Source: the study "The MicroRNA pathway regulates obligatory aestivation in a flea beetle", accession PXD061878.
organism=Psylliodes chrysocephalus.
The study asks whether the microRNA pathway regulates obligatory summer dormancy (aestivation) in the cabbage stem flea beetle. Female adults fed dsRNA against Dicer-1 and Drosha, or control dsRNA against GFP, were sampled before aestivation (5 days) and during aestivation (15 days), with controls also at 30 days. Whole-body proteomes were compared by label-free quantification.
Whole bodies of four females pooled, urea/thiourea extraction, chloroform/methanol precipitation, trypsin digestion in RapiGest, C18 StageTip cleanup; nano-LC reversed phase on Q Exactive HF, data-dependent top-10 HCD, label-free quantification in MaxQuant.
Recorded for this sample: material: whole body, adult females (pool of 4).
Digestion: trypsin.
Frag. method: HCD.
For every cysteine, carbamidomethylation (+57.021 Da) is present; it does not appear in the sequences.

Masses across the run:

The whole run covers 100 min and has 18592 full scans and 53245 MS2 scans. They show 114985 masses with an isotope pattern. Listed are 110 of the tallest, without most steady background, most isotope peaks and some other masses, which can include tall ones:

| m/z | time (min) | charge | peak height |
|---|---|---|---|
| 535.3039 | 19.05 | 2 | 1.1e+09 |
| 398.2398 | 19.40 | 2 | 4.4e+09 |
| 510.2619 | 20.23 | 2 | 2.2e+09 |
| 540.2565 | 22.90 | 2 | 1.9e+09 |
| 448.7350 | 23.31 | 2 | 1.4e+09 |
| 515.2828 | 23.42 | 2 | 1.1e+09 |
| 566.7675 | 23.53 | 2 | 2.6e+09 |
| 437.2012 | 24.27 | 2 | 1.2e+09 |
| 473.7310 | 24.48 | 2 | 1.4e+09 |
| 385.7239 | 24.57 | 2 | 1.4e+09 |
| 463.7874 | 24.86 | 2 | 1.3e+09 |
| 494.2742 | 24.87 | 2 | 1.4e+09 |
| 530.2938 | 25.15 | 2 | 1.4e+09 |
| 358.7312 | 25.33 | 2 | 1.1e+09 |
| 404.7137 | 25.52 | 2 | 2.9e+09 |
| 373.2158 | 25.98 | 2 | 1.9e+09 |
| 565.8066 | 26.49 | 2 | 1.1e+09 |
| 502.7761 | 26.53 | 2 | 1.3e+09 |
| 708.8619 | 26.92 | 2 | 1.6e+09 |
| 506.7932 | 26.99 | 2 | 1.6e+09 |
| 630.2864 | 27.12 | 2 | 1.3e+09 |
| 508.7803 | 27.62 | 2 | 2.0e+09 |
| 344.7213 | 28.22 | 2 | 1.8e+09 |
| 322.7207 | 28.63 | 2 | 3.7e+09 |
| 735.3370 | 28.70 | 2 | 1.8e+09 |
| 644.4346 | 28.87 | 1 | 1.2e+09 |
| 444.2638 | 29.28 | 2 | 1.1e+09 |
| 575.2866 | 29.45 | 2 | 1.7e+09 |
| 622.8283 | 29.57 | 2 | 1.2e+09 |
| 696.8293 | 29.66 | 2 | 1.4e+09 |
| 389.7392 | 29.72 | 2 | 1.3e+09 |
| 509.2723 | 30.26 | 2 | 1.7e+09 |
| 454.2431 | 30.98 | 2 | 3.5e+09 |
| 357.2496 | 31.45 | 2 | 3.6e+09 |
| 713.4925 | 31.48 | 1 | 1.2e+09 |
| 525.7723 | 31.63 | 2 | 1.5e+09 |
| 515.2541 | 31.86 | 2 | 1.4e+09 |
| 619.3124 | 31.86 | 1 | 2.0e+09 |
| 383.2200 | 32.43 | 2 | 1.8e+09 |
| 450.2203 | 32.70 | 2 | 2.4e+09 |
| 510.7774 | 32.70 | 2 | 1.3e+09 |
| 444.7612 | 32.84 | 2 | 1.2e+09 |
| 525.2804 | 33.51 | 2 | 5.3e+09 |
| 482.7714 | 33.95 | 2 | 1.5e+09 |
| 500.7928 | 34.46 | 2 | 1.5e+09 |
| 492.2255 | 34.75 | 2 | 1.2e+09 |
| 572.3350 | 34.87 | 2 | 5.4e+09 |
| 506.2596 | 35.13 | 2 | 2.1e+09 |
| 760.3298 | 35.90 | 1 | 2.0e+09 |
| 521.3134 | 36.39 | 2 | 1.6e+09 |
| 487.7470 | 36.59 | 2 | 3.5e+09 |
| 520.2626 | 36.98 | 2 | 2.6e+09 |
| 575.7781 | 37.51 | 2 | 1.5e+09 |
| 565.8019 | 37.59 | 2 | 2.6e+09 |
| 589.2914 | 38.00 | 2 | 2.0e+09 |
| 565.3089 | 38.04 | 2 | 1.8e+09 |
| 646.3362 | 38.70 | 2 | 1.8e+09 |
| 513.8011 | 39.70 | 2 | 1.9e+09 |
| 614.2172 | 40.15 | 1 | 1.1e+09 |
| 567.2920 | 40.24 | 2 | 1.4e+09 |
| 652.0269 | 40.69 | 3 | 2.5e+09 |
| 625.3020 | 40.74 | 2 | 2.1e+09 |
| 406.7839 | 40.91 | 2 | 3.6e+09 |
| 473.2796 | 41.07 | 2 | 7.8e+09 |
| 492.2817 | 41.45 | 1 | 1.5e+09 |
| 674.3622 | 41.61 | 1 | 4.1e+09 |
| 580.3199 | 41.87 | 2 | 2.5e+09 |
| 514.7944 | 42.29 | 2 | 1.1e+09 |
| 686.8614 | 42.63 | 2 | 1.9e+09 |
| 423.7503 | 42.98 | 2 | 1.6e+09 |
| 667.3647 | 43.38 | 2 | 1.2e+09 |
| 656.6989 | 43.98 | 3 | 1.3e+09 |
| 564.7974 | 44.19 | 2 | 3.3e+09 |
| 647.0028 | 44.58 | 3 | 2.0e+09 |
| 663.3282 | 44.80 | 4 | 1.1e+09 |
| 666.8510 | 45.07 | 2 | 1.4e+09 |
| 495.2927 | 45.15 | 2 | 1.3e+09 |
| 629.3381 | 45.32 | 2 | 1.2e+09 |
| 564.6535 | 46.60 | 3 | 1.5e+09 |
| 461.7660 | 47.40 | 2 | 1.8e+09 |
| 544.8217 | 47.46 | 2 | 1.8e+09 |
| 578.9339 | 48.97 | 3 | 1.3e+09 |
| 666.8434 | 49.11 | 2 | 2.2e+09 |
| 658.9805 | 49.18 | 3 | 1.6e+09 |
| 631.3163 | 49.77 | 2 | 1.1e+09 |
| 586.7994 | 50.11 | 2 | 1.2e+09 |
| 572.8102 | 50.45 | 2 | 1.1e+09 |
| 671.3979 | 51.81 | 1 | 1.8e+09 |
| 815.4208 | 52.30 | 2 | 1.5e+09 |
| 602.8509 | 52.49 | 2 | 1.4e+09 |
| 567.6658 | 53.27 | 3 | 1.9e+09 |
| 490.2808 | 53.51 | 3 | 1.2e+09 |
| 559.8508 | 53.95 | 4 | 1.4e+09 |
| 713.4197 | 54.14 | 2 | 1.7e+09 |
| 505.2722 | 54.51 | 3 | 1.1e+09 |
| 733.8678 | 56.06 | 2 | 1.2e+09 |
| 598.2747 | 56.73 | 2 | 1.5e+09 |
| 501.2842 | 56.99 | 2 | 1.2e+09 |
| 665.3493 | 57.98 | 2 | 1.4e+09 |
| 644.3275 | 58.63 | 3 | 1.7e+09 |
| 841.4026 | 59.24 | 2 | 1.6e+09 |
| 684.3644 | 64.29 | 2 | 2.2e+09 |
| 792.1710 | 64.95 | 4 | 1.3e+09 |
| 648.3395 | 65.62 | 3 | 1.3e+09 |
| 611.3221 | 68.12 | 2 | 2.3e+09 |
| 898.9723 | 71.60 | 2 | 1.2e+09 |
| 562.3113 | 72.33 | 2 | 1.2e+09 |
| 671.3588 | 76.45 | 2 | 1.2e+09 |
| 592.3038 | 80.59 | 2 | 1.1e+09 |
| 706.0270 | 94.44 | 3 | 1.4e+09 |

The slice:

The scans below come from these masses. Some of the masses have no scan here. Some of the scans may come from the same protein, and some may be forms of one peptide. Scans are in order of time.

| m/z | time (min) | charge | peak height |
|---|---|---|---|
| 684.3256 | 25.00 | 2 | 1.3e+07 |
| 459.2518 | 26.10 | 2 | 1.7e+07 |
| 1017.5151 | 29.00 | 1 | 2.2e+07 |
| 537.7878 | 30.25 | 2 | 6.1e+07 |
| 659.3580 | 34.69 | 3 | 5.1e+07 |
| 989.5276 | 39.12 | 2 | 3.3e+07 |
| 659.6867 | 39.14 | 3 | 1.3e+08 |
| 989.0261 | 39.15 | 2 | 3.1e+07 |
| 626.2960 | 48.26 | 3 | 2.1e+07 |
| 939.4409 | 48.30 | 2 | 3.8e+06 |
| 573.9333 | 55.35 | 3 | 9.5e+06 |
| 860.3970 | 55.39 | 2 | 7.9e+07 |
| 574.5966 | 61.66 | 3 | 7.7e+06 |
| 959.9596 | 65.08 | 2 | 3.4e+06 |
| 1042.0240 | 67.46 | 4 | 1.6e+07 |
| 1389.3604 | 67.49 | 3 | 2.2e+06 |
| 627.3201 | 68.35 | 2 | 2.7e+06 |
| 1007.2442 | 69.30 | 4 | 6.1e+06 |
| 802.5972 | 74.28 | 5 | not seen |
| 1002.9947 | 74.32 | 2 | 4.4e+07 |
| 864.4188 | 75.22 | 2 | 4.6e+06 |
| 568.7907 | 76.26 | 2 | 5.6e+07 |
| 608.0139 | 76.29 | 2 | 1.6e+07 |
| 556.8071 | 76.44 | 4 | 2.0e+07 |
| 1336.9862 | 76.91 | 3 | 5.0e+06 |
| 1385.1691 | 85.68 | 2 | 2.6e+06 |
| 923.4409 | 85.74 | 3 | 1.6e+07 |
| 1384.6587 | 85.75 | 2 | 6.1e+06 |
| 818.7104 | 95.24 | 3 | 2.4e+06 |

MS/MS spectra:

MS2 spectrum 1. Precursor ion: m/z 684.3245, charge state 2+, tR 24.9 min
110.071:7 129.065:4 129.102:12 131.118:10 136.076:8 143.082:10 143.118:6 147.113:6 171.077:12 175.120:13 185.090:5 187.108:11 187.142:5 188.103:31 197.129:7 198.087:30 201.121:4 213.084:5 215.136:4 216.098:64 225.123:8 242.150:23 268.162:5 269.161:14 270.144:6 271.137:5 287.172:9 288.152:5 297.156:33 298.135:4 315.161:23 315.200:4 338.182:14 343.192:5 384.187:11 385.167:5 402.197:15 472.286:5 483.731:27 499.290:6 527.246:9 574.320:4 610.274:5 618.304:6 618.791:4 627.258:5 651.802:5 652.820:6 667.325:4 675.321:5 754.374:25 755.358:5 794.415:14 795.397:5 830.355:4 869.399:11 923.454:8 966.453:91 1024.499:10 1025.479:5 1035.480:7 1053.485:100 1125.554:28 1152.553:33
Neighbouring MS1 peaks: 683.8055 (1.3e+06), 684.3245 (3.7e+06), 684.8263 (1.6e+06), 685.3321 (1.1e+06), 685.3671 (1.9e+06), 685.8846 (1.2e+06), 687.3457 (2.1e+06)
Peptide call: NTVSPDSSLEYR (prob. 0.99)
Protein: Uncharacterized protein (PSYICH_LOCUS5207, A0A9P0CP38)
Explained peaks: 136.076 = Imm-Y | 175.120 = y1 | 187.108 = internal-VS | 188.103 = a2 | 198.087 = b2-H2O | 216.098 = b2 | 287.172 = a3 | 297.156 = b3-H2O | 338.182 = y2 | 384.187 = b4-H2O | 402.197 = b4 | 483.731 = y8++ | 527.246 = y9++ | 618.304 = y11-H2O++ | 618.791 = y11-NH3++ | 675.321 = precursor-H2O++ | 754.374 = y6 | 869.399 = y7 | 966.453 = y8 | 1035.480 = y9-H2O | 1053.485 = y9 | 1152.553 = y10

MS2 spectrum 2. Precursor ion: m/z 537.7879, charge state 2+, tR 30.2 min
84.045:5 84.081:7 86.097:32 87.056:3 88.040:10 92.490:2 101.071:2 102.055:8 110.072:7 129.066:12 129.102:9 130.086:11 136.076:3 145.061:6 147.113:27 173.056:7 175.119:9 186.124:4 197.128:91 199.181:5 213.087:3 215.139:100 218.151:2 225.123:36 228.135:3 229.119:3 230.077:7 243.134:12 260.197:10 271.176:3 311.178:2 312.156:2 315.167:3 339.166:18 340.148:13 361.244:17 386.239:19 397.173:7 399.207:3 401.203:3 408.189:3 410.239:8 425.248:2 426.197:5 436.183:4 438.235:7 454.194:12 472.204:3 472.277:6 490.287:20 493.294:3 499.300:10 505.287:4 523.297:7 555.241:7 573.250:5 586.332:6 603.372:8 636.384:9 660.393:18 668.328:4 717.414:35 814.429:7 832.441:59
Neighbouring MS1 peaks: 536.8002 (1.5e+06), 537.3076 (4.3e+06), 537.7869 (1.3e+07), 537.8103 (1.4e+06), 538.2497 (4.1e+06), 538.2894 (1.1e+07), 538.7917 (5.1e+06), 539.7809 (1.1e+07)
Peptide call: VEETVQELK (prob. 0.35) / VQDETLELK (prob. 0.15) / INDLETELK (prob. 0.05)
Explained peaks, taking the likeliest candidate: 84.045 = Imm-E-H2O | 84.081 = Imm-K-NH3 | 86.097 = Imm-L/I | 101.071 = Imm-Q | 102.055 = Imm-E | 129.102 = y1-H2O | 130.086 = y1-NH3 | 147.113 = y1 | 229.119 = b2 | 260.197 = y2 | 340.148 = b3-H2O | 668.328 = b6-H2O | 717.414 = y6

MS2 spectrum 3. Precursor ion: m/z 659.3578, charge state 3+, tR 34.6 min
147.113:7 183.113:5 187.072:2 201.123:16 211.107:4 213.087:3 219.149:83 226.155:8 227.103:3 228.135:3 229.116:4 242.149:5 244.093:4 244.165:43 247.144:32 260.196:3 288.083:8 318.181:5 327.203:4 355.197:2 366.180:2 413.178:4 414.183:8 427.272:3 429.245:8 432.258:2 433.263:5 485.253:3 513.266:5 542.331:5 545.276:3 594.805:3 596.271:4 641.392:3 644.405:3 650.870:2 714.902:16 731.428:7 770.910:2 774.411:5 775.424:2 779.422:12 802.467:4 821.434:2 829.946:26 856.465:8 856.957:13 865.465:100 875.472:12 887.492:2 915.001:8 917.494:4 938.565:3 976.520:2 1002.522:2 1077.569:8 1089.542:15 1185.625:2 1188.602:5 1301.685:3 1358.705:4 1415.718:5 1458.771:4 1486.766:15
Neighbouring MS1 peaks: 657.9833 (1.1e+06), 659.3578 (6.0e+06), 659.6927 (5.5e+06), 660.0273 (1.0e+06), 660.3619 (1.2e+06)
Peptide call: FVATENGYRPTVVIGQPK (prob. 0.99)
Protein: Uncharacterized protein (PSYICH_LOCUS6101, A0A9P0CME9)
Explained peaks: 147.113 = y1 | 183.113 = internal-TV-H2O | 201.123 = internal-TV | 219.149 = a2 | 226.155 = y2-H2O | 244.093 = internal-EN | 244.165 = y2 | 247.144 = b2 | 318.181 = b3 | 355.197 = y3-NH3 | 429.245 = y4 | 542.331 = y5 | 641.392 = y6 | 714.902 = y13++ | 770.910 = y14-NH3++ | 774.411 = b14++ | 779.422 = y14++ | 821.434 = y15-NH3++ | 829.946 = y15++ | 856.465 = y16-H2O++ | 856.957 = y16-NH3++ | 865.465 = y16++ | 915.001 = y17++ | 938.565 = y9

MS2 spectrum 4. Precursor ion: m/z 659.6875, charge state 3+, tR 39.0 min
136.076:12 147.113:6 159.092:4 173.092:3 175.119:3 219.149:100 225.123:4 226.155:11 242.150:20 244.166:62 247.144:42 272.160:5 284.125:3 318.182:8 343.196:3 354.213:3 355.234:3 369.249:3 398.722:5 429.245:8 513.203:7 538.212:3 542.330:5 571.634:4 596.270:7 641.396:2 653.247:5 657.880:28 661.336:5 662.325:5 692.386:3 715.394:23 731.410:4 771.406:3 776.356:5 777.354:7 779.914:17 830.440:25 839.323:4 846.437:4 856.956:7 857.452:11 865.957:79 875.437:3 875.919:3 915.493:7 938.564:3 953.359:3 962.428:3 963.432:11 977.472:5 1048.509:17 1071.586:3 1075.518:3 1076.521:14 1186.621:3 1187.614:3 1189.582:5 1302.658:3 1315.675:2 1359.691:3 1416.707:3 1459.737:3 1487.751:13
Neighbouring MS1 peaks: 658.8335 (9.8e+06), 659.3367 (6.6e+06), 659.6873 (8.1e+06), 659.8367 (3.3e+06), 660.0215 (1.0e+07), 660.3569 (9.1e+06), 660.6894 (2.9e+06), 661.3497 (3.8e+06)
Against scan 3, this peptide measures about 0.99 Da heavier. Shared peaks include that scan's b2, b3, y1, y2, y4, y5, y6 and y9. Shifted by that mass, divided by the ion's charge: that scan's y13++ to 715.394, y14++ to 779.914, y15++ to 830.440, y16++ to 865.957, y17++ to 915.493.
Peptide call: FVATEN(deam)GYRPTVVIGQPK (prob. 0.99)
Protein: Uncharacterized protein (PSYICH_LOCUS6101, A0A9P0CME9)
Explained peaks: 136.076 = Imm-Y | 147.113 = y1 | 173.092 = internal-AT | 219.149 = a2 | 226.155 = y2-H2O | 244.166 = y2 | 247.144 = b2 | 272.160 = internal-VAT | 318.182 = b3 | 354.213 = y3-H2O | 369.249 = internal-VVIG | 429.245 = y4 | 542.330 = y5 | 641.396 = y6 | 657.880 = y12++ | 715.394 = y13++ | 771.406 = y14-NH3++ | 779.914 = y14++ | 830.440 = y15++ | 856.956 = y16-H2O++ | 857.452 = y16-NH3++ | 865.957 = y16++ | 915.493 = y17++ | 938.564 = y9

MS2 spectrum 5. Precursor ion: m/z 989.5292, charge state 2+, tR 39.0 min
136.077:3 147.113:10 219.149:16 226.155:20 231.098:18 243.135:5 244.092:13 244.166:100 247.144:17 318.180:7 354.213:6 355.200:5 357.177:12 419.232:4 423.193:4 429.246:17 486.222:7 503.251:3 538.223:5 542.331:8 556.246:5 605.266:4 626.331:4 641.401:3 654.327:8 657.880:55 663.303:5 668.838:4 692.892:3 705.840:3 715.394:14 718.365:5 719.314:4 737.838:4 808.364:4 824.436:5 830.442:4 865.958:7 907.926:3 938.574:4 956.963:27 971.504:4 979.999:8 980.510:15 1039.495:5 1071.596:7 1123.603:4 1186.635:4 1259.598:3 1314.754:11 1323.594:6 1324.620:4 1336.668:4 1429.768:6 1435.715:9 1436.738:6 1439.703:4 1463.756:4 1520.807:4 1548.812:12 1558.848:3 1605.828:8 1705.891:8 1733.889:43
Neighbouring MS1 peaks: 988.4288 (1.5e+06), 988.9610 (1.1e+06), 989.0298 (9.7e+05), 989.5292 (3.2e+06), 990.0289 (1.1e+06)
Peptide call: FVATEN(deam)GYRPTVVIGQPK via the M+1 peak (prob. 0.90)
Protein: Uncharacterized protein (PSYICH_LOCUS6101, A0A9P0CME9)
Explained peaks: 136.077 = Imm-Y | 147.113 = y1 | 219.149 = a2 | 226.155 = y2-H2O | 231.098 = internal-TE | 244.166 = y2 | 247.144 = b2 | 318.180 = b3 | 354.213 = y3-H2O | 355.200 = y3-NH3 | 419.232 = b4 | 429.246 = y4 | 542.331 = y5 | 641.401 = y6 | 657.880 = y12++ | 663.303 = b6 | 668.838 = b12++ | 715.394 = y13++ | 718.365 = b13++ | 830.442 = y15++ | 865.958 = y16++ | 938.574 = y9 | 980.510 = precursor-NH3++ | 1039.495 = b9 | 1314.754 = y12 | 1336.668 = b12 | 1429.768 = y13 | 1435.715 = b13 | 1520.807 = a14 | 1548.812 = b14 | 1558.848 = y14 | 1605.828 = b15 | 1705.891 = a16 | 1733.889 = b16

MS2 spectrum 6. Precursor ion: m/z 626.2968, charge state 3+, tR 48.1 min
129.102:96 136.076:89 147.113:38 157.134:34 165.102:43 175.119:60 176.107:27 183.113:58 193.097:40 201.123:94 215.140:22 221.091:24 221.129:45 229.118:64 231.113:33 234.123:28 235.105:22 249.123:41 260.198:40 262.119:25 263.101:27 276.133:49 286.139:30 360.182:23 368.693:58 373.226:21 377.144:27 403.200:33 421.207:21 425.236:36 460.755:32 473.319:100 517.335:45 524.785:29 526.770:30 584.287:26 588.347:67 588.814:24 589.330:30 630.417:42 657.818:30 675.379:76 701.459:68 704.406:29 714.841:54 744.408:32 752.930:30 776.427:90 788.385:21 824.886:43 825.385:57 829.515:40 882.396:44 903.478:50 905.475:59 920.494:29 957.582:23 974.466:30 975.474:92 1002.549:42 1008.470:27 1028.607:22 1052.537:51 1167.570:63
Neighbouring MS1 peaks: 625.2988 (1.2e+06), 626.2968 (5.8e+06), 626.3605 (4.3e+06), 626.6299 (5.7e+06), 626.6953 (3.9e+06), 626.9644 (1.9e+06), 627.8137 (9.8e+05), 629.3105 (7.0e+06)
Peptide call: LDGYNFDFETSN(deam)GIKR (prob. 0.99)
Protein: Uncharacterized protein (PSYICH_LOCUS6101, A0A9P0CME9)
Explained peaks: 136.076 = Imm-Y | 175.119 = y1 | 201.123 = a2 | 229.118 = b2 | 286.139 = b3 | 377.144 = internal-NFD | 473.319 = y4 | 526.770 = y9++ | 584.287 = y10++ | 588.347 = y5 | 657.818 = y11++ | 675.379 = y6 | 714.841 = y12++ | 776.427 = y7 | 824.886 = y14++ | 825.385 = y14++ isotope | 882.396 = y15++ | 905.475 = y8 | 1052.537 = y9 | 1167.570 = y10

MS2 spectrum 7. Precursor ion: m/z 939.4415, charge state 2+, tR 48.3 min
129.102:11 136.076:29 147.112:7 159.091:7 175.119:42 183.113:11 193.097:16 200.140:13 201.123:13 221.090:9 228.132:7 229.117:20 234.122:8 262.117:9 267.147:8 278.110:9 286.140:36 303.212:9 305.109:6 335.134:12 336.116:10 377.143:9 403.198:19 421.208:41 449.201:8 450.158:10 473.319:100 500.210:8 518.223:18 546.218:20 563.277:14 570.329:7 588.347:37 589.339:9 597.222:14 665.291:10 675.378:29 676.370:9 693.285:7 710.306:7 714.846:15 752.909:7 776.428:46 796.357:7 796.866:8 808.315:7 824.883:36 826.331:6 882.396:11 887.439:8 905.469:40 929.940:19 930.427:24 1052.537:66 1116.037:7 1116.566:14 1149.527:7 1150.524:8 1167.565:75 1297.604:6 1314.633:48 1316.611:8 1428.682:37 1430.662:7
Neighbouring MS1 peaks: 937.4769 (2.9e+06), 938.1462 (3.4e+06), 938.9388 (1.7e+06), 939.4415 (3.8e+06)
Peptide call: LDGYNFDFETSN(deam)GIKR via the M+1 peak (prob. 0.65)
Protein: Uncharacterized protein (PSYICH_LOCUS6101, A0A9P0CME9), if the peptide is right
Explained peaks: 136.076 = Imm-Y | 175.119 = y1 | 193.097 = internal-GY-CO | 201.123 = a2 | 221.090 = internal-GY | 229.117 = b2 | 234.122 = internal-NF-CO | 262.117 = internal-NF | 286.140 = b3 | 303.212 = y2 | 335.134 = internal-GYN | 377.143 = internal-NFD | 421.208 = a4 | 449.201 = b4 | 473.319 = y4 | 546.218 = b5-NH3 | 588.347 = y5 | 675.378 = y6 | 693.285 = b6-NH3 | 714.846 = y12++ | 776.428 = y7 | 808.315 = b7-NH3 | 824.883 = y14++ | 882.396 = y15++ | 905.469 = y8 | 929.940 = precursor-H2O++ | 930.427 = precursor-NH3++ | 1052.537 = y9 | 1167.565 = y10 | 1297.604 = y11-NH3 | 1314.633 = y11 | 1428.682 = y12

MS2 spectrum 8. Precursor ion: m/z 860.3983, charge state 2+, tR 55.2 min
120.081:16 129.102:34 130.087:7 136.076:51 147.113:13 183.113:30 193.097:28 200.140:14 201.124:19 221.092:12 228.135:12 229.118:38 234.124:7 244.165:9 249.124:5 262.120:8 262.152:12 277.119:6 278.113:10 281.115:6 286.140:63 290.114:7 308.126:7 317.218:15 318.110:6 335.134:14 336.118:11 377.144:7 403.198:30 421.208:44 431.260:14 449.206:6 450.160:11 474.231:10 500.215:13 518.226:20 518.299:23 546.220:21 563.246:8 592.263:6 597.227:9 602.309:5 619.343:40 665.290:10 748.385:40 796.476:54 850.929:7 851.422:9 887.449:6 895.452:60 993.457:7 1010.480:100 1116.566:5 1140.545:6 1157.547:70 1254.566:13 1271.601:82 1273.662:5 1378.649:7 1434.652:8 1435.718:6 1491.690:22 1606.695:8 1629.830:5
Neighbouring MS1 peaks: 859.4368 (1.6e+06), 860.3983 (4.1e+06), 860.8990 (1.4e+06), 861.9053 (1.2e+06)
Compared with scan 6, the neutral mass is about 157.09 Da lighter. Recurring here: scan 6's b2 and b3. Moved by the same mass: scan 6's y5 to 431.260 (y4 here), y6 to 518.299 (y5 here), y7 to 619.343 (y6 here), y8 to 748.385 (y7 here), y9 to 895.452 (y8 here).
Peptide call: LDGYNFDFETSNGIK (prob. 0.99)
Protein: Uncharacterized protein (PSYICH_LOCUS6101, A0A9P0CME9)
Explained peaks: 120.081 = Imm-F | 129.102 = y1-H2O | 130.087 = y1-NH3 | 136.076 = Imm-Y | 147.113 = y1 | 193.097 = internal-GY-CO | 201.124 = a2 | 221.092 = internal-GY | 229.118 = b2 | 234.124 = internal-NF-CO | 249.124 = internal-FE-CO | 262.120 = internal-NF | 277.119 = internal-FE | 278.113 = internal-YN | 286.140 = b3 | 317.218 = y3 | 335.134 = internal-GYN | 336.118 = internal-DGY | 377.144 = internal-NFD | 421.208 = a4 | 431.260 = y4 | 449.206 = b4 | 450.160 = internal-DGYN | 518.299 = y5 | 546.220 = b5-NH3 | 563.246 = b5 | 602.309 = y6-NH3 | 619.343 = y6 | 748.385 = y7 | 895.452 = y8 | 993.457 = y9-NH3 | 1010.480 = y9 | 1157.547 = y10 | 1254.566 = y11-NH3 | 1271.601 = y11 | 1434.652 = y12 | 1606.695 = y14

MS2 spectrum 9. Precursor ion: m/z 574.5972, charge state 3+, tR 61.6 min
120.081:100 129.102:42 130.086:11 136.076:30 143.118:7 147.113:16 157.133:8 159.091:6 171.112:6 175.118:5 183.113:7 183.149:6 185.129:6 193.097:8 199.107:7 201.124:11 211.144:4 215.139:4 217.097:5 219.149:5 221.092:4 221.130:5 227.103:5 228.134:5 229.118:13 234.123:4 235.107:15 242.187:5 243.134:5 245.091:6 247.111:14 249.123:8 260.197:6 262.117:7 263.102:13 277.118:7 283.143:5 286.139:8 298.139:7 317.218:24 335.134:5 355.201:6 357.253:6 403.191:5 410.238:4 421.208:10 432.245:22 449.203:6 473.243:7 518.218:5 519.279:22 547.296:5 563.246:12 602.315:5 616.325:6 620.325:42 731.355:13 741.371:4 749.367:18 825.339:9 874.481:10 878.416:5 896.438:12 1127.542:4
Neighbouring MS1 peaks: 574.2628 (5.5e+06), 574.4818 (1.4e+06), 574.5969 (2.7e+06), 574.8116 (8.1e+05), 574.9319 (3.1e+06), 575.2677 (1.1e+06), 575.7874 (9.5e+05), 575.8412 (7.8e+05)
Peptide call: LDGYNFDFETSN(deam)GIK via the M+1 peak (prob. 0.90)
Protein: Uncharacterized protein (PSYICH_LOCUS6101, A0A9P0CME9)
Explained peaks: 120.081 = Imm-F | 129.102 = y1-H2O | 130.086 = y1-NH3 | 136.076 = Imm-Y | 143.118 = internal-GI-CO | 147.113 = y1 | 171.112 = internal-GI | 193.097 = internal-GY-CO | 201.124 = a2 | 221.092 = internal-GY | 229.118 = b2 | 234.123 = internal-NF-CO | 235.107 = internal-FD-CO | 242.187 = y2-H2O | 249.123 = internal-FE-CO | 260.197 = y2 | 262.117 = internal-NF | 263.102 = internal-FD | 277.118 = internal-FE | 286.139 = b3 | 317.218 = y3 | 335.134 = internal-GYN | 421.208 = a4 | 432.245 = y4 | 449.203 = b4 | 519.279 = y5 | 563.246 = b5 | 602.315 = y6-H2O | 620.325 = y6 | 731.355 = y7-H2O | 749.367 = y7 | 825.339 = b7 | 896.438 = y8

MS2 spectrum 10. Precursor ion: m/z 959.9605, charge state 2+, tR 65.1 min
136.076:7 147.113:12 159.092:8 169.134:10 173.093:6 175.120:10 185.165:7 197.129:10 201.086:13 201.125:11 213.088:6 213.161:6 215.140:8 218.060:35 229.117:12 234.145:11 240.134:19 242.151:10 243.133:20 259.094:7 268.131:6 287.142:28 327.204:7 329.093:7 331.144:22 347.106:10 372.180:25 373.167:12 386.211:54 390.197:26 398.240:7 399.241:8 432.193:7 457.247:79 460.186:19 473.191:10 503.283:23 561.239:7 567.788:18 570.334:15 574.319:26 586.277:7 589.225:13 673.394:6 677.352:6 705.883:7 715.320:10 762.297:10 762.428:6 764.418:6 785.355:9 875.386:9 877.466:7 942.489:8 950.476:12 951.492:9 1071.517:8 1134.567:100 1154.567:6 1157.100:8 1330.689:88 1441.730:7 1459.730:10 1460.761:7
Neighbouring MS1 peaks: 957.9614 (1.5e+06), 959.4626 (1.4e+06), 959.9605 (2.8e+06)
Peptide call: no confident match

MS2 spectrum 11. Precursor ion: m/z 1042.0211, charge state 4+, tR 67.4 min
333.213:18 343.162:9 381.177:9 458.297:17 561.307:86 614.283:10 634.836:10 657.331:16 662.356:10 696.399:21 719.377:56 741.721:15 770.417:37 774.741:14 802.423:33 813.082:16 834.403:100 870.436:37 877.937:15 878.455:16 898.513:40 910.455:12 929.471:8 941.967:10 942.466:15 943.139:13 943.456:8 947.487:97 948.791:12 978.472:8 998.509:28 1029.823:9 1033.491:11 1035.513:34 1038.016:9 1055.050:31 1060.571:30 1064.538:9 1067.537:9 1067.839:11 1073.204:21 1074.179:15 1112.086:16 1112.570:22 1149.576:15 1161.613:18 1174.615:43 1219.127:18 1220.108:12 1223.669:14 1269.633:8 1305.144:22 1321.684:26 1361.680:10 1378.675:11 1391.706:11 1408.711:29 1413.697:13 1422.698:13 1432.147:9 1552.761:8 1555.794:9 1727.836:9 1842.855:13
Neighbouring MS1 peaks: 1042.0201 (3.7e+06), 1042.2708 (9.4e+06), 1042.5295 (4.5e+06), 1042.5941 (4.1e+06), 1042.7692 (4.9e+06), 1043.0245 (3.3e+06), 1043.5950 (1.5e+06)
Peptide call: RTENGVLKPGTDKENDQLLNVDGDFSFNLLDGTPMSVK via the M+1 peak (prob. 0.99)
Protein: Uncharacterized protein (PSYICH_LOCUS6101, A0A9P0CME9)
Explained peaks: 333.213 = y3 | 561.307 = y5 | 634.836 = b12++ | 657.331 = b6 | 662.356 = y6 | 719.377 = y7 | 741.721 = b20+++ | 770.417 = b7 | 774.741 = b21+++ | 813.082 = b22+++ | 834.403 = y8 | 870.436 = b24+++ | 877.937 = b16++ | 898.513 = b8 | 929.471 = y9-H2O | 941.967 = b17++ | 942.466 = b17++ isotope | 947.487 = y9 | 998.509 = b18++ | 1035.513 = b28+++ | 1055.050 = b19++ | 1060.571 = y10 | 1073.204 = b29+++ | 1161.613 = b21++ | 1174.615 = y11 | 1219.127 = b22++ | 1305.144 = b24++ | 1321.684 = y12 | 1378.675 = b25++ | 1408.711 = y13 | 1413.697 = b26-NH3++ | 1552.761 = b28++ | 1555.794 = y14 | 1727.836 = y16 | 1842.855 = y17

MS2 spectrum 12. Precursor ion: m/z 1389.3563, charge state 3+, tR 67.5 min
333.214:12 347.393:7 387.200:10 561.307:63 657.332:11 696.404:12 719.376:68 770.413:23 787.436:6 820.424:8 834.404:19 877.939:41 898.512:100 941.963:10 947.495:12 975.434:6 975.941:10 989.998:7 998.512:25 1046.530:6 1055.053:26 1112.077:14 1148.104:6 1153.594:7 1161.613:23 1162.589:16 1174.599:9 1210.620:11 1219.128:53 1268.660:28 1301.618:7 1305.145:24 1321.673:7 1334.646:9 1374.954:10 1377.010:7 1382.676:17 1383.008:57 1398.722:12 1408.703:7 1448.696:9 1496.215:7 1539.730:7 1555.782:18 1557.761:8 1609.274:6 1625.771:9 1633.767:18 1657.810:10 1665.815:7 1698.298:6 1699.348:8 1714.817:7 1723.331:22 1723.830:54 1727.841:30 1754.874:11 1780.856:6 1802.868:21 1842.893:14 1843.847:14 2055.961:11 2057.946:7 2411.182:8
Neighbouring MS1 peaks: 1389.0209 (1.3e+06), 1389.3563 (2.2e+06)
Peptide call: RTENGVLKPGTDKENDQLLNVDGDFSFNLLDGTPMSVK via the M+2 peak (prob. 0.99)
Protein: Uncharacterized protein (PSYICH_LOCUS6101, A0A9P0CME9)
Explained peaks: 333.214 = y3 | 387.200 = b3 | 561.307 = y5 | 657.332 = b6 | 719.376 = y7 | 770.413 = b7 | 820.424 = b15++ | 834.404 = y8 | 877.939 = b16++ | 898.512 = b8 | 941.963 = b17++ | 947.495 = y9 | 989.998 = b18-NH3++ | 998.512 = b18++ | 1046.530 = b19-NH3++ | 1055.053 = b19++ | 1112.077 = b20++ | 1161.613 = b21++ | 1174.599 = y11 | 1210.620 = b22-NH3++ | 1219.128 = b22++ | 1268.660 = b12 | 1305.145 = b24++ | 1321.673 = y12 | 1382.676 = precursor-H2O+++ | 1383.008 = precursor-NH3+++ | 1408.703 = y13 | 1448.696 = y26++ | 1555.782 = y14 | 1609.274 = b29++ | 1633.767 = y30++ | 1665.815 = b30++ | 1714.817 = b31-NH3++ | 1723.331 = b31++ | 1723.830 = b31++ isotope | 1727.841 = y16 | 1754.874 = b16 | 1842.893 = y17 | 2055.961 = y19

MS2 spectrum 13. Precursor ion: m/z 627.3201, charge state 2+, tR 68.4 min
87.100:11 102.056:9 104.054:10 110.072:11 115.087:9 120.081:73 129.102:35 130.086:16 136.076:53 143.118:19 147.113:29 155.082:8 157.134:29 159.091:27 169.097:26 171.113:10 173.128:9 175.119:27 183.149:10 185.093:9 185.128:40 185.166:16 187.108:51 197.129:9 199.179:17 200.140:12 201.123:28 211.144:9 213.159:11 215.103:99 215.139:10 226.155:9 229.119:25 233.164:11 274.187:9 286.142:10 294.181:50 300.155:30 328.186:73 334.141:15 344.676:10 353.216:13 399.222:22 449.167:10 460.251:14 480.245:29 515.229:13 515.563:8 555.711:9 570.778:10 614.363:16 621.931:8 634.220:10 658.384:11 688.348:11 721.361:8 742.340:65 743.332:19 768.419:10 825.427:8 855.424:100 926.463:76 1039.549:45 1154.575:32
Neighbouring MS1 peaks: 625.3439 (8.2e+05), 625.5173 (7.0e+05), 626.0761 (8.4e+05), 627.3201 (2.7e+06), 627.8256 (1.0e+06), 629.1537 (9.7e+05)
Peptide call: VDLALDFGEFK (prob. 0.90)
Protein: Uncharacterized protein (PSYICH_LOCUS12637, A0A9P0GKC2)
Explained peaks: 102.056 = Imm-E | 120.081 = Imm-F | 129.102 = y1-H2O | 130.086 = y1-NH3 | 147.113 = y1 | 157.134 = internal-LA-CO | 185.128 = internal-LA | 187.108 = a2 | 201.123 = internal-DL-CO | 215.103 = b2 | 229.119 = internal-DL | 294.181 = y2 | 300.155 = internal-DLA | 328.186 = b3 | 334.141 = internal-FGE | 399.222 = b4 | 449.167 = internal-DFGE | 480.245 = y4 | 742.340 = y6 | 855.424 = y7 | 926.463 = y8 | 1039.549 = y9 | 1154.575 = y10

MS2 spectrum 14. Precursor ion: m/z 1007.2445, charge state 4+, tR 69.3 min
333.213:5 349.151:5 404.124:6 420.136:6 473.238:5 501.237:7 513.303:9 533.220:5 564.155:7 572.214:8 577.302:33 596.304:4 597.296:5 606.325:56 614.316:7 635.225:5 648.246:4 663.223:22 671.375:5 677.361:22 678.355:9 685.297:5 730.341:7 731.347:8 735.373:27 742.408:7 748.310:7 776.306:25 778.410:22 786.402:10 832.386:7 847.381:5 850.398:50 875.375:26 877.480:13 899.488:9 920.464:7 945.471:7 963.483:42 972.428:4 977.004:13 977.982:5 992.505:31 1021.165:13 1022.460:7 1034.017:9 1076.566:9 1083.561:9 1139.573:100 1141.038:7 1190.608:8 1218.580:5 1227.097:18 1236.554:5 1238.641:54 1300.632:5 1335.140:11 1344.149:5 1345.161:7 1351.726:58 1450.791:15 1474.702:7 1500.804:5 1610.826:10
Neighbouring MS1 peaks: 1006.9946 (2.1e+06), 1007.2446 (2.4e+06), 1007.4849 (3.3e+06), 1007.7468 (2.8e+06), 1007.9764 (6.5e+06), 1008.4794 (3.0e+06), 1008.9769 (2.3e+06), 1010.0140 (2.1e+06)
Peptide call: TENGVLKPGTDKENDQLLNVDGDFSFNLLDGTPM(ox)SVK via the M+2 peak (prob. 0.95)
Protein: Uncharacterized protein (PSYICH_LOCUS6101, A0A9P0CME9)
Explained peaks: 333.213 = y3 | 349.151 = internal-SFN | 473.238 = y9-H2O++ | 501.237 = b5 | 513.303 = y5-CH4SO | 577.302 = y5 | 596.304 = b6-H2O | 597.296 = b6-NH3 | 614.316 = b6 | 671.375 = y7-CH4SO | 678.355 = y6 | 735.373 = y7 | 742.408 = b7 | 786.402 = y14++ | 832.386 = y8-H2O | 850.398 = y8 | 899.488 = y9-CH4SO | 920.464 = b17++ | 963.483 = y9 | 977.004 = b18++ | 1021.165 = b28+++ | 1034.017 = b19++ | 1076.566 = y10 | 1083.561 = b20++ | 1190.608 = y11 | 1218.580 = b23-NH3++ | 1227.097 = b23++ | 1300.632 = b24++ | 1335.140 = b25-H2O++ | 1344.149 = b25++ | 1474.702 = b27++

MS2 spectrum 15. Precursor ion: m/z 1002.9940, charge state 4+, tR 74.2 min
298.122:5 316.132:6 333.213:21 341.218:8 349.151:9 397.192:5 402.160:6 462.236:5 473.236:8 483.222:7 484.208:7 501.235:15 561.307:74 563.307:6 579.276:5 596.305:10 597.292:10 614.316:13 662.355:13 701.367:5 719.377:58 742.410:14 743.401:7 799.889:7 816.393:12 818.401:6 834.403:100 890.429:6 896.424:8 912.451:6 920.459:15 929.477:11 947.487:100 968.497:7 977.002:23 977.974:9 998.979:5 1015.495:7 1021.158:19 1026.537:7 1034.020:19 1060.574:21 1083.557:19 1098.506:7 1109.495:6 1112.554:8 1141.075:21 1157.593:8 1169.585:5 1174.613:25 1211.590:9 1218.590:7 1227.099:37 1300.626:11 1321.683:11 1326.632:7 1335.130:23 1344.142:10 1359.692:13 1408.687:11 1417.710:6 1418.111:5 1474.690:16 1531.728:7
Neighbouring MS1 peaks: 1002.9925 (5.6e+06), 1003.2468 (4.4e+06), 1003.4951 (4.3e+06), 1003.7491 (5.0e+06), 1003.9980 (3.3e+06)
Peptide call: TENGVLKPGTDKENDQLLNVDGDFSFNLLDGTPMSVK via the M+1 peak (prob. 0.99)
Protein: Uncharacterized protein (PSYICH_LOCUS6101, A0A9P0CME9)
Explained peaks: 298.122 = internal-PMS-H2O | 316.132 = internal-PMS | 333.213 = y3 | 341.218 = internal-LLN | 349.151 = internal-SFN | 402.160 = b4 | 462.236 = internal-SFNL | 473.236 = a5 | 483.222 = b5-H2O | 484.208 = b5-NH3 | 501.235 = b5 | 561.307 = y5 | 596.305 = b6-H2O | 597.292 = b6-NH3 | 614.316 = b6 | 662.355 = y6 | 701.367 = y7-H2O | 719.377 = y7 | 742.410 = b7 | 799.889 = b15++ | 816.393 = y8-H2O | 818.401 = b23+++ | 834.403 = y8 | 896.424 = b25+++ | 920.459 = b17++ | 929.477 = y9-H2O | 947.487 = y9 | 968.497 = b18-NH3++ | 977.002 = b18++ | 1021.158 = b28+++ | 1034.020 = b19++ | 1060.574 = y10 | 1083.557 = b20++ | 1112.554 = b11 | 1141.075 = b21++ | 1157.593 = y11-NH3 | 1169.585 = b22++ | 1174.613 = y11 | 1218.590 = b23-NH3++ | 1227.099 = b23++ | 1300.626 = b24++ | 1321.683 = y12 | 1335.130 = b25-H2O++ | 1344.142 = b25++ | 1474.690 = b27++

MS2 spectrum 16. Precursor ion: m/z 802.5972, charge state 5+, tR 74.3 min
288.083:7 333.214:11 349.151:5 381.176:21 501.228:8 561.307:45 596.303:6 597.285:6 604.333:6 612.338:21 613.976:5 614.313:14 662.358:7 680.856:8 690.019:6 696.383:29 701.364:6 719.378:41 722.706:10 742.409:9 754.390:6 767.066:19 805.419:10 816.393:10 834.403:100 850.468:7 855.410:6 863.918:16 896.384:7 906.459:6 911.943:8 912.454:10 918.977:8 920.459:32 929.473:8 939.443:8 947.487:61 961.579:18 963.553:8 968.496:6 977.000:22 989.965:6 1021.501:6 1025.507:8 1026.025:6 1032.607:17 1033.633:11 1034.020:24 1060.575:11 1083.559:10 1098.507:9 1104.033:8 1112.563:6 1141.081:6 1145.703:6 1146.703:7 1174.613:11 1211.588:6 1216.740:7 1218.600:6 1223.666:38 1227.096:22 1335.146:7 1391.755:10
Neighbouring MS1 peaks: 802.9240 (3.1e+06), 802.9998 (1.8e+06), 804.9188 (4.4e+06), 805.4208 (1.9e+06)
Peptide call: TENGVLKPGTDKENDQLLNVDGDFSFNLLDGTPMSVK via the M+1 peak (prob. 0.99)
Protein: Uncharacterized protein (PSYICH_LOCUS6101, A0A9P0CME9)
Explained peaks: 288.083 = internal-DGD | 333.214 = y3 | 349.151 = internal-SFN | 501.228 = b5 | 561.307 = y5 | 596.303 = b6-H2O | 597.285 = b6-NH3 | 613.976 = b17+++ | 614.313 = b6 | 662.358 = y6 | 701.364 = y7-H2O | 719.378 = y7 | 722.706 = b20+++ | 742.409 = b7 | 816.393 = y8-H2O | 834.403 = y8 | 855.410 = b16-NH3++ | 863.918 = b16++ | 911.943 = b17-NH3++ | 920.459 = b17++ | 929.473 = y9-H2O | 947.487 = y9 | 968.496 = b18-NH3++ | 977.000 = b18++ | 1025.507 = b19-NH3++ | 1034.020 = b19++ | 1060.575 = y10 | 1083.559 = b20++ | 1112.563 = b11 | 1141.081 = b21++ | 1174.613 = y11 | 1227.096 = b23++ | 1335.146 = b25-H2O++

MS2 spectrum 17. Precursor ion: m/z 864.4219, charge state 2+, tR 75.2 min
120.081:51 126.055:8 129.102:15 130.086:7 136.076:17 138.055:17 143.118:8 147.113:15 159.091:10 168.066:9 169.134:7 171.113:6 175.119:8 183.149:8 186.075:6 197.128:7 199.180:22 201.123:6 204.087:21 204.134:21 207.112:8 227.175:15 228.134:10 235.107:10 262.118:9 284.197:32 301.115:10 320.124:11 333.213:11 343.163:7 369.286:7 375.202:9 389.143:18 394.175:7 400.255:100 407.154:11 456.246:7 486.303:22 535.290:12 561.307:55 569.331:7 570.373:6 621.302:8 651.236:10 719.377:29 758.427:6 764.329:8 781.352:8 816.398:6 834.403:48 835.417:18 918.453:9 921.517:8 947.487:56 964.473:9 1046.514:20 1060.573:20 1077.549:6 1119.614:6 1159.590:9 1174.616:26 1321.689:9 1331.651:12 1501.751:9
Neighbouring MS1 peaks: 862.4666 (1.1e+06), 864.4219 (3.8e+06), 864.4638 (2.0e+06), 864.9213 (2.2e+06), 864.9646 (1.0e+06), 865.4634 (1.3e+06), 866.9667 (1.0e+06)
Peptide call: GDFSFNLLDGTPMSVK (prob. 0.99)
Protein: Uncharacterized protein (PSYICH_LOCUS6101, A0A9P0CME9)
Explained peaks: 120.081 = Imm-F | 129.102 = y1-H2O | 130.086 = y1-NH3 | 147.113 = y1 | 199.180 = internal-LL-CO | 207.112 = internal-FS-CO | 227.175 = internal-LL | 228.134 = internal-NL | 235.107 = internal-FS | 262.118 = internal-FN | 320.124 = b3 | 333.213 = y3 | 375.202 = internal-FNL | 389.143 = b4-H2O | 407.154 = b4 | 456.246 = internal-NLLD | 561.307 = y5 | 651.236 = b6-NH3 | 719.377 = y7 | 764.329 = b7-NH3 | 781.352 = b7 | 816.398 = y8-H2O | 834.403 = y8 | 947.487 = y9 | 1060.573 = y10 | 1174.616 = y11 | 1321.689 = y12

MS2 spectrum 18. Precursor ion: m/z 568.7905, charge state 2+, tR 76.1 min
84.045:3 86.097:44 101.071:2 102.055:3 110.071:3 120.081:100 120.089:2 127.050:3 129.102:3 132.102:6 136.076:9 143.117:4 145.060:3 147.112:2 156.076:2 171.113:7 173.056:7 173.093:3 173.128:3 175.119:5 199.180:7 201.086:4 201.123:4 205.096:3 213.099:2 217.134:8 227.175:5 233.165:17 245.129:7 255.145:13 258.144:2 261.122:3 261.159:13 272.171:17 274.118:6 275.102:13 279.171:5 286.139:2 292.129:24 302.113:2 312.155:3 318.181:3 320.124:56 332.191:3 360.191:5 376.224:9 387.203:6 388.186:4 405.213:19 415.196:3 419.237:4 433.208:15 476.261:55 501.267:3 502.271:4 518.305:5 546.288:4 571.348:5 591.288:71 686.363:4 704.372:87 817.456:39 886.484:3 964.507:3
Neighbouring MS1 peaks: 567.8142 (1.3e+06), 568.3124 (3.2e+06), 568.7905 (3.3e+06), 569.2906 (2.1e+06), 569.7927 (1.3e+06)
Peptide call: none found

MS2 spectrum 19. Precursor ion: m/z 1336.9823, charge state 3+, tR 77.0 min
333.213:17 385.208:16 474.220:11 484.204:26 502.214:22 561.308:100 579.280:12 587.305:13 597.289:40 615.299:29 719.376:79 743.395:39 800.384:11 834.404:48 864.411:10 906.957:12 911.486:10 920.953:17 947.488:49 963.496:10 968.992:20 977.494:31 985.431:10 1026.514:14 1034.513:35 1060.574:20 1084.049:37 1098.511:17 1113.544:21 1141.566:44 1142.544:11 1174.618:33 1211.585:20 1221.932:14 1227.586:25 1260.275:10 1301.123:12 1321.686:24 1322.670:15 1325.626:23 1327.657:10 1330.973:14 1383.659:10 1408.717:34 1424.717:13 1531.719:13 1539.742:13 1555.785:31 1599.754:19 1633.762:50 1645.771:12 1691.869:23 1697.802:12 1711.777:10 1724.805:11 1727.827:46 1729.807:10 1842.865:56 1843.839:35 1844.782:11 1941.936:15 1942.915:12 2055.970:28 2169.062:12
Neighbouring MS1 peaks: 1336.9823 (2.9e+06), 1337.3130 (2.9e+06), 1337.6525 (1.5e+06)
Against scan 17, this peptide measures about 2281.10 Da heavier. The peaks in common include scan 17's y3, y5, y7, y8, y9, y10, y11 and y12.
Peptide call: TEN(deam)GVLKPGTDKENDQLLNVDGDFSFNLLDGTPMSVK (prob. 0.90)
Protein: Uncharacterized protein (PSYICH_LOCUS6101, A0A9P0CME9)
Explained peaks: 333.213 = y3 | 385.208 = internal-N(deam)GVL | 474.220 = a5 | 484.204 = b5-H2O | 502.214 = b5 | 561.308 = y5 | 587.305 = a6 | 597.289 = b6-H2O | 615.299 = b6 | 719.376 = y7 | 743.395 = b7 | 800.384 = b15++ | 834.404 = y8 | 864.411 = b16++ | 920.953 = b17++ | 947.488 = y9 | 977.494 = b18++ | 1034.513 = b19++ | 1060.574 = y10 | 1084.049 = b20++ | 1113.544 = b11 | 1141.566 = b21++ | 1174.618 = y11 | 1227.586 = b23++ | 1301.123 = b24++ | 1321.686 = y12 | 1330.973 = precursor-H2O+++ | 1408.717 = y13 | 1555.785 = y14 | 1599.754 = b15 | 1727.827 = b16 | 1842.865 = y17 | 1941.936 = y18 | 2055.970 = y19 | 2169.062 = y20

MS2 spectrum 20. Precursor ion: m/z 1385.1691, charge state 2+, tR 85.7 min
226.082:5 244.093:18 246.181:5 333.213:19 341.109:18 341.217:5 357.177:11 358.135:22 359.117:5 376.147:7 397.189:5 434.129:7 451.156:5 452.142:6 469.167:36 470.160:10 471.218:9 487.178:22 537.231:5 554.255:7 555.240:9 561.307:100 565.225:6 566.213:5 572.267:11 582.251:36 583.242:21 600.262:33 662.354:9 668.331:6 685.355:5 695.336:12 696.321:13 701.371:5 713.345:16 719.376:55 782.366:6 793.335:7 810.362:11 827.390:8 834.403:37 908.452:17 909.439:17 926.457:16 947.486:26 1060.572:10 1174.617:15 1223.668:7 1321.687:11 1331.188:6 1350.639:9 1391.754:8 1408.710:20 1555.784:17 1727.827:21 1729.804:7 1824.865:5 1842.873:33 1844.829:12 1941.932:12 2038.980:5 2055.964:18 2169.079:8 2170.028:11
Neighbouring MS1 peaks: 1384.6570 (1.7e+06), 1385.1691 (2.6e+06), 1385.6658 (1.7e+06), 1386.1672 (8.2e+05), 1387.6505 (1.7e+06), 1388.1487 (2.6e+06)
Peptide call: ENDQLLNVDGDFSFNLLDGTPMSVK via the M+1 peak (prob. 0.90)
Protein: Uncharacterized protein (PSYICH_LOCUS6101, A0A9P0CME9)
Explained peaks: 226.082 = b2-H2O | 244.093 = b2 | 246.181 = y2 | 333.213 = y3 | 341.109 = b3-H2O | 341.217 = internal-LLN | 357.177 = internal-DQL | 358.135 = internal-NDQ | 359.117 = b3 | 469.167 = b4-H2O | 471.218 = internal-NDQL | 487.178 = b4 | 561.307 = y5 | 572.267 = a5 | 582.251 = b5-H2O | 583.242 = b5-NH3 | 600.262 = b5 | 662.354 = y6 | 685.355 = a6 | 695.336 = b6-H2O | 696.321 = b6-NH3 | 701.371 = y7-H2O | 713.345 = b6 | 719.376 = y7 | 810.362 = b7-NH3 | 827.390 = b7 | 834.403 = y8 | 908.452 = b8-H2O | 909.439 = b8-NH3 | 926.457 = b8 | 947.486 = y9 | 1060.572 = y10 | 1174.617 = y11 | 1321.687 = y12 | 1408.710 = y13 | 1555.784 = y14 | 1727.827 = y16 | 1842.873 = y17 | 1941.932 = y18 | 2055.964 = y19

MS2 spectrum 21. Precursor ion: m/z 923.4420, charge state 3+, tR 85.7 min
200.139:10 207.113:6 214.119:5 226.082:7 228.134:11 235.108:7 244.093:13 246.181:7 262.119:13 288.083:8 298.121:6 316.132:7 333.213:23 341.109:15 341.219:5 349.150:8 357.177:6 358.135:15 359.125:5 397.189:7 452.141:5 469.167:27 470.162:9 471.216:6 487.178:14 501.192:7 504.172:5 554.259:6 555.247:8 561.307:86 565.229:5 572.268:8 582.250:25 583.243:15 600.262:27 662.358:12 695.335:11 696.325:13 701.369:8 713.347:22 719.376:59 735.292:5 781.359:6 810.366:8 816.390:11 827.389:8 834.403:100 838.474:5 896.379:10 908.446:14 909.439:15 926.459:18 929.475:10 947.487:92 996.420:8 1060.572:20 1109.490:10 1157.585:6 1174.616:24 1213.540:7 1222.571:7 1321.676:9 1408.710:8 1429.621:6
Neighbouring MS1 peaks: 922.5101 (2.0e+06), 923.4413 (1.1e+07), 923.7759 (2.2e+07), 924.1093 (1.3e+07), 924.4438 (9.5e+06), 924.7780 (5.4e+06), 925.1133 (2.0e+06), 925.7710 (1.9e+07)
Against scan 17, the neutral mass is about 1040.47 Da heavier. The peaks in common include that scan's y3, y5, y7, y8, y9, y10, y11 and y12.
Peptide call: ENDQLLNVDGDFSFNLLDGTPMSVK (prob. 0.99)
Protein: Uncharacterized protein (PSYICH_LOCUS6101, A0A9P0CME9)
Explained peaks: 200.139 = internal-LN-CO | 207.113 = internal-FS-CO | 214.119 = internal-NV | 226.082 = b2-H2O | 228.134 = internal-LN | 235.108 = internal-FS | 244.093 = b2 | 246.181 = y2 | 262.119 = internal-FN | 288.083 = internal-DGD | 298.121 = internal-PMS-H2O | 316.132 = internal-PMS | 333.213 = y3 | 341.109 = b3-H2O | 341.219 = internal-LLN | 349.150 = internal-SFN | 357.177 = internal-DQL | 358.135 = internal-NDQ | 469.167 = b4-H2O | 487.178 = b4 | 561.307 = y5 | 572.268 = a5 | 582.250 = b5-H2O | 600.262 = b5 | 662.358 = y6 | 695.335 = b6-H2O | 696.325 = b6-NH3 | 701.369 = y7-H2O | 713.347 = b6 | 719.376 = y7 | 810.366 = b7-NH3 | 816.390 = y8-H2O | 827.389 = b7 | 834.403 = y8 | 908.446 = b8-H2O | 909.439 = b8-NH3 | 926.459 = b8 | 929.475 = y9-H2O | 947.487 = y9 | 1060.572 = y10 | 1157.585 = y11-NH3 | 1174.616 = y11 | 1213.540 = b11 | 1321.676 = y12 | 1408.710 = y13 | 1429.621 = b13-H2O

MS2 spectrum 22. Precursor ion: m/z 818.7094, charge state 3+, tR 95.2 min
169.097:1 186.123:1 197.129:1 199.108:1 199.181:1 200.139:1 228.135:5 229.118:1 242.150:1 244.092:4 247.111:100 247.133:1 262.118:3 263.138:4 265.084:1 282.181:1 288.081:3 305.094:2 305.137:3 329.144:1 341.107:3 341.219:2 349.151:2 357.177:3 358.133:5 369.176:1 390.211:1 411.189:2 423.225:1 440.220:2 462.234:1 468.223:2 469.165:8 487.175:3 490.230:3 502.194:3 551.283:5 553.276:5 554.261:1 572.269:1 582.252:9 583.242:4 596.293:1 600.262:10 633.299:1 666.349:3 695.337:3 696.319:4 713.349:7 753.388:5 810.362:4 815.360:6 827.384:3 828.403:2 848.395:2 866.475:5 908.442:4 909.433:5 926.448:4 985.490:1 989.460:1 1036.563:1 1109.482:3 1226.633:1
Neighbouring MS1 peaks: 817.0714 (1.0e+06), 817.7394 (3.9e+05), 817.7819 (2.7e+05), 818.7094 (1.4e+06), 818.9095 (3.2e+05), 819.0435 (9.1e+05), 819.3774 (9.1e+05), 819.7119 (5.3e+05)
Relative to scan 21, the neutral mass is about 314.20 Da lighter. Recurring here: scan 21's b2, b4, b5, b6, b7 and b8. Shifted by that mass: scan 21's y5 to 247.111 (y2 here), y9 to 633.299 (y6 here).
Peptide call: ENDQLLNVDGDFSFNLLDGTPM (prob. 0.90)
Protein: Uncharacterized protein (PSYICH_LOCUS6101, A0A9P0CME9)
Explained peaks: 199.108 = internal-TP | 200.139 = internal-LN-CO | 228.135 = internal-LN | 229.118 = internal-LD | 242.150 = internal-QL | 244.092 = b2 | 247.111 = y2 | 262.118 = internal-FN | 288.081 = internal-DGD | 329.144 = internal-NVD | 341.107 = b3-H2O | 341.219 = internal-LLN | 349.151 = internal-SFN | 357.177 = internal-DQL | 358.133 = internal-NDQ | 462.234 = internal-SFNL | 469.165 = b4-H2O | 487.175 = b4 | 502.194 = y5-H2O | 572.269 = a5 | 582.252 = b5-H2O | 583.242 = b5-NH3 | 600.262 = b5 | 633.299 = y6 | 695.337 = b6-H2O | 696.319 = b6-NH3 | 713.349 = b6 | 810.362 = b7-NH3 | 827.384 = b7 | 908.442 = b8-H2O | 909.433 = b8-NH3 | 926.448 = b8 | 989.460 = y9-H2O

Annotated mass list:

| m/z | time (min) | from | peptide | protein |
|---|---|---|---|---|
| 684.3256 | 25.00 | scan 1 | NTVSPDSSLEYR | Uncharacterized protein (A0A9P0CP38) |
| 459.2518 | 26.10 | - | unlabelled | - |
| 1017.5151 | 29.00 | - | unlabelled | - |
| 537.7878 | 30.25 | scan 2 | VEETVQELK (only a guess) | - |
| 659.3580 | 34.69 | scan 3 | FVATENGYRPTVVIGQPK | Uncharacterized protein (A0A9P0CME9) |
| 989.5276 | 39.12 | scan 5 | FVATEN(deam)GYRPTVVIGQPK via the M+1 peak | Uncharacterized protein (A0A9P0CME9) |
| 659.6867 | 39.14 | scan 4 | FVATEN(deam)GYRPTVVIGQPK | Uncharacterized protein (A0A9P0CME9) |
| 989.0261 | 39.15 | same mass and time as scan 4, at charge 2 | FVATEN(deam)GYRPTVVIGQPK | Uncharacterized protein (A0A9P0CME9) |
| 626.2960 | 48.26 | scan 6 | LDGYNFDFETSN(deam)GIKR | Uncharacterized protein (A0A9P0CME9) |
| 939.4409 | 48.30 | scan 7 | LDGYNFDFETSN(deam)GIKR via the M+1 peak (uncertain) | Uncharacterized protein (A0A9P0CME9), if the peptide is right |
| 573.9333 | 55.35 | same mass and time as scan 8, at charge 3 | LDGYNFDFETSNGIK | Uncharacterized protein (A0A9P0CME9) |
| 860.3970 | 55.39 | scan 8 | LDGYNFDFETSNGIK | Uncharacterized protein (A0A9P0CME9) |
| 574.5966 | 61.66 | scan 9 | LDGYNFDFETSN(deam)GIK via the M+1 peak | Uncharacterized protein (A0A9P0CME9) |
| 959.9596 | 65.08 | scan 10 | unlabelled | - |
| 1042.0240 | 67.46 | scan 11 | RTENGVLKPGTDKENDQLLNVDGDFSFNLLDGTPMSVK via the M+1 peak | Uncharacterized protein (A0A9P0CME9) |
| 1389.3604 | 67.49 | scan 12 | RTENGVLKPGTDKENDQLLNVDGDFSFNLLDGTPMSVK via the M+2 peak | Uncharacterized protein (A0A9P0CME9) |
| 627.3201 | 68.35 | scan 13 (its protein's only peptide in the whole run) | VDLALDFGEFK | Uncharacterized protein (A0A9P0GKC2) (rests on one peptide) |
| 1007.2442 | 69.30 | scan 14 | TENGVLKPGTDKENDQLLNVDGDFSFNLLDGTPM(ox)SVK via the M+2 peak | Uncharacterized protein (A0A9P0CME9) |
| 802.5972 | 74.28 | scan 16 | TENGVLKPGTDKENDQLLNVDGDFSFNLLDGTPMSVK via the M+1 peak | Uncharacterized protein (A0A9P0CME9) |
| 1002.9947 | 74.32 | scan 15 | TENGVLKPGTDKENDQLLNVDGDFSFNLLDGTPMSVK via the M+1 peak | Uncharacterized protein (A0A9P0CME9) |
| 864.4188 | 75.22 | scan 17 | GDFSFNLLDGTPMSVK | Uncharacterized protein (A0A9P0CME9) |
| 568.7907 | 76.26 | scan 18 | unlabelled | - |
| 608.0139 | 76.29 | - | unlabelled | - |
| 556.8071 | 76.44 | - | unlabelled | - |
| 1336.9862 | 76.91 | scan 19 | TEN(deam)GVLKPGTDKENDQLLNVDGDFSFNLLDGTPMSVK | Uncharacterized protein (A0A9P0CME9) |
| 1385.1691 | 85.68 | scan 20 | ENDQLLNVDGDFSFNLLDGTPMSVK via the M+1 peak | Uncharacterized protein (A0A9P0CME9) |
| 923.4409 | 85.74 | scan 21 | ENDQLLNVDGDFSFNLLDGTPMSVK | Uncharacterized protein (A0A9P0CME9) |
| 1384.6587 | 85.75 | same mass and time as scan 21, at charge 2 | ENDQLLNVDGDFSFNLLDGTPMSVK | Uncharacterized protein (A0A9P0CME9) |
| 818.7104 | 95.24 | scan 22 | ENDQLLNVDGDFSFNLLDGTPM | Uncharacterized protein (A0A9P0CME9) |

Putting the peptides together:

- Scans 3, 4, 5, 6, 8, 9, 11, 12, 14, 15, 16, 17, 19, 20, 21 and 22: 8 peptides of Uncharacterized protein (PSYICH_LOCUS6101, A0A9P0CME9). These scans cover residues 40-110 of its 114 residues. Scan 7 may belong here too.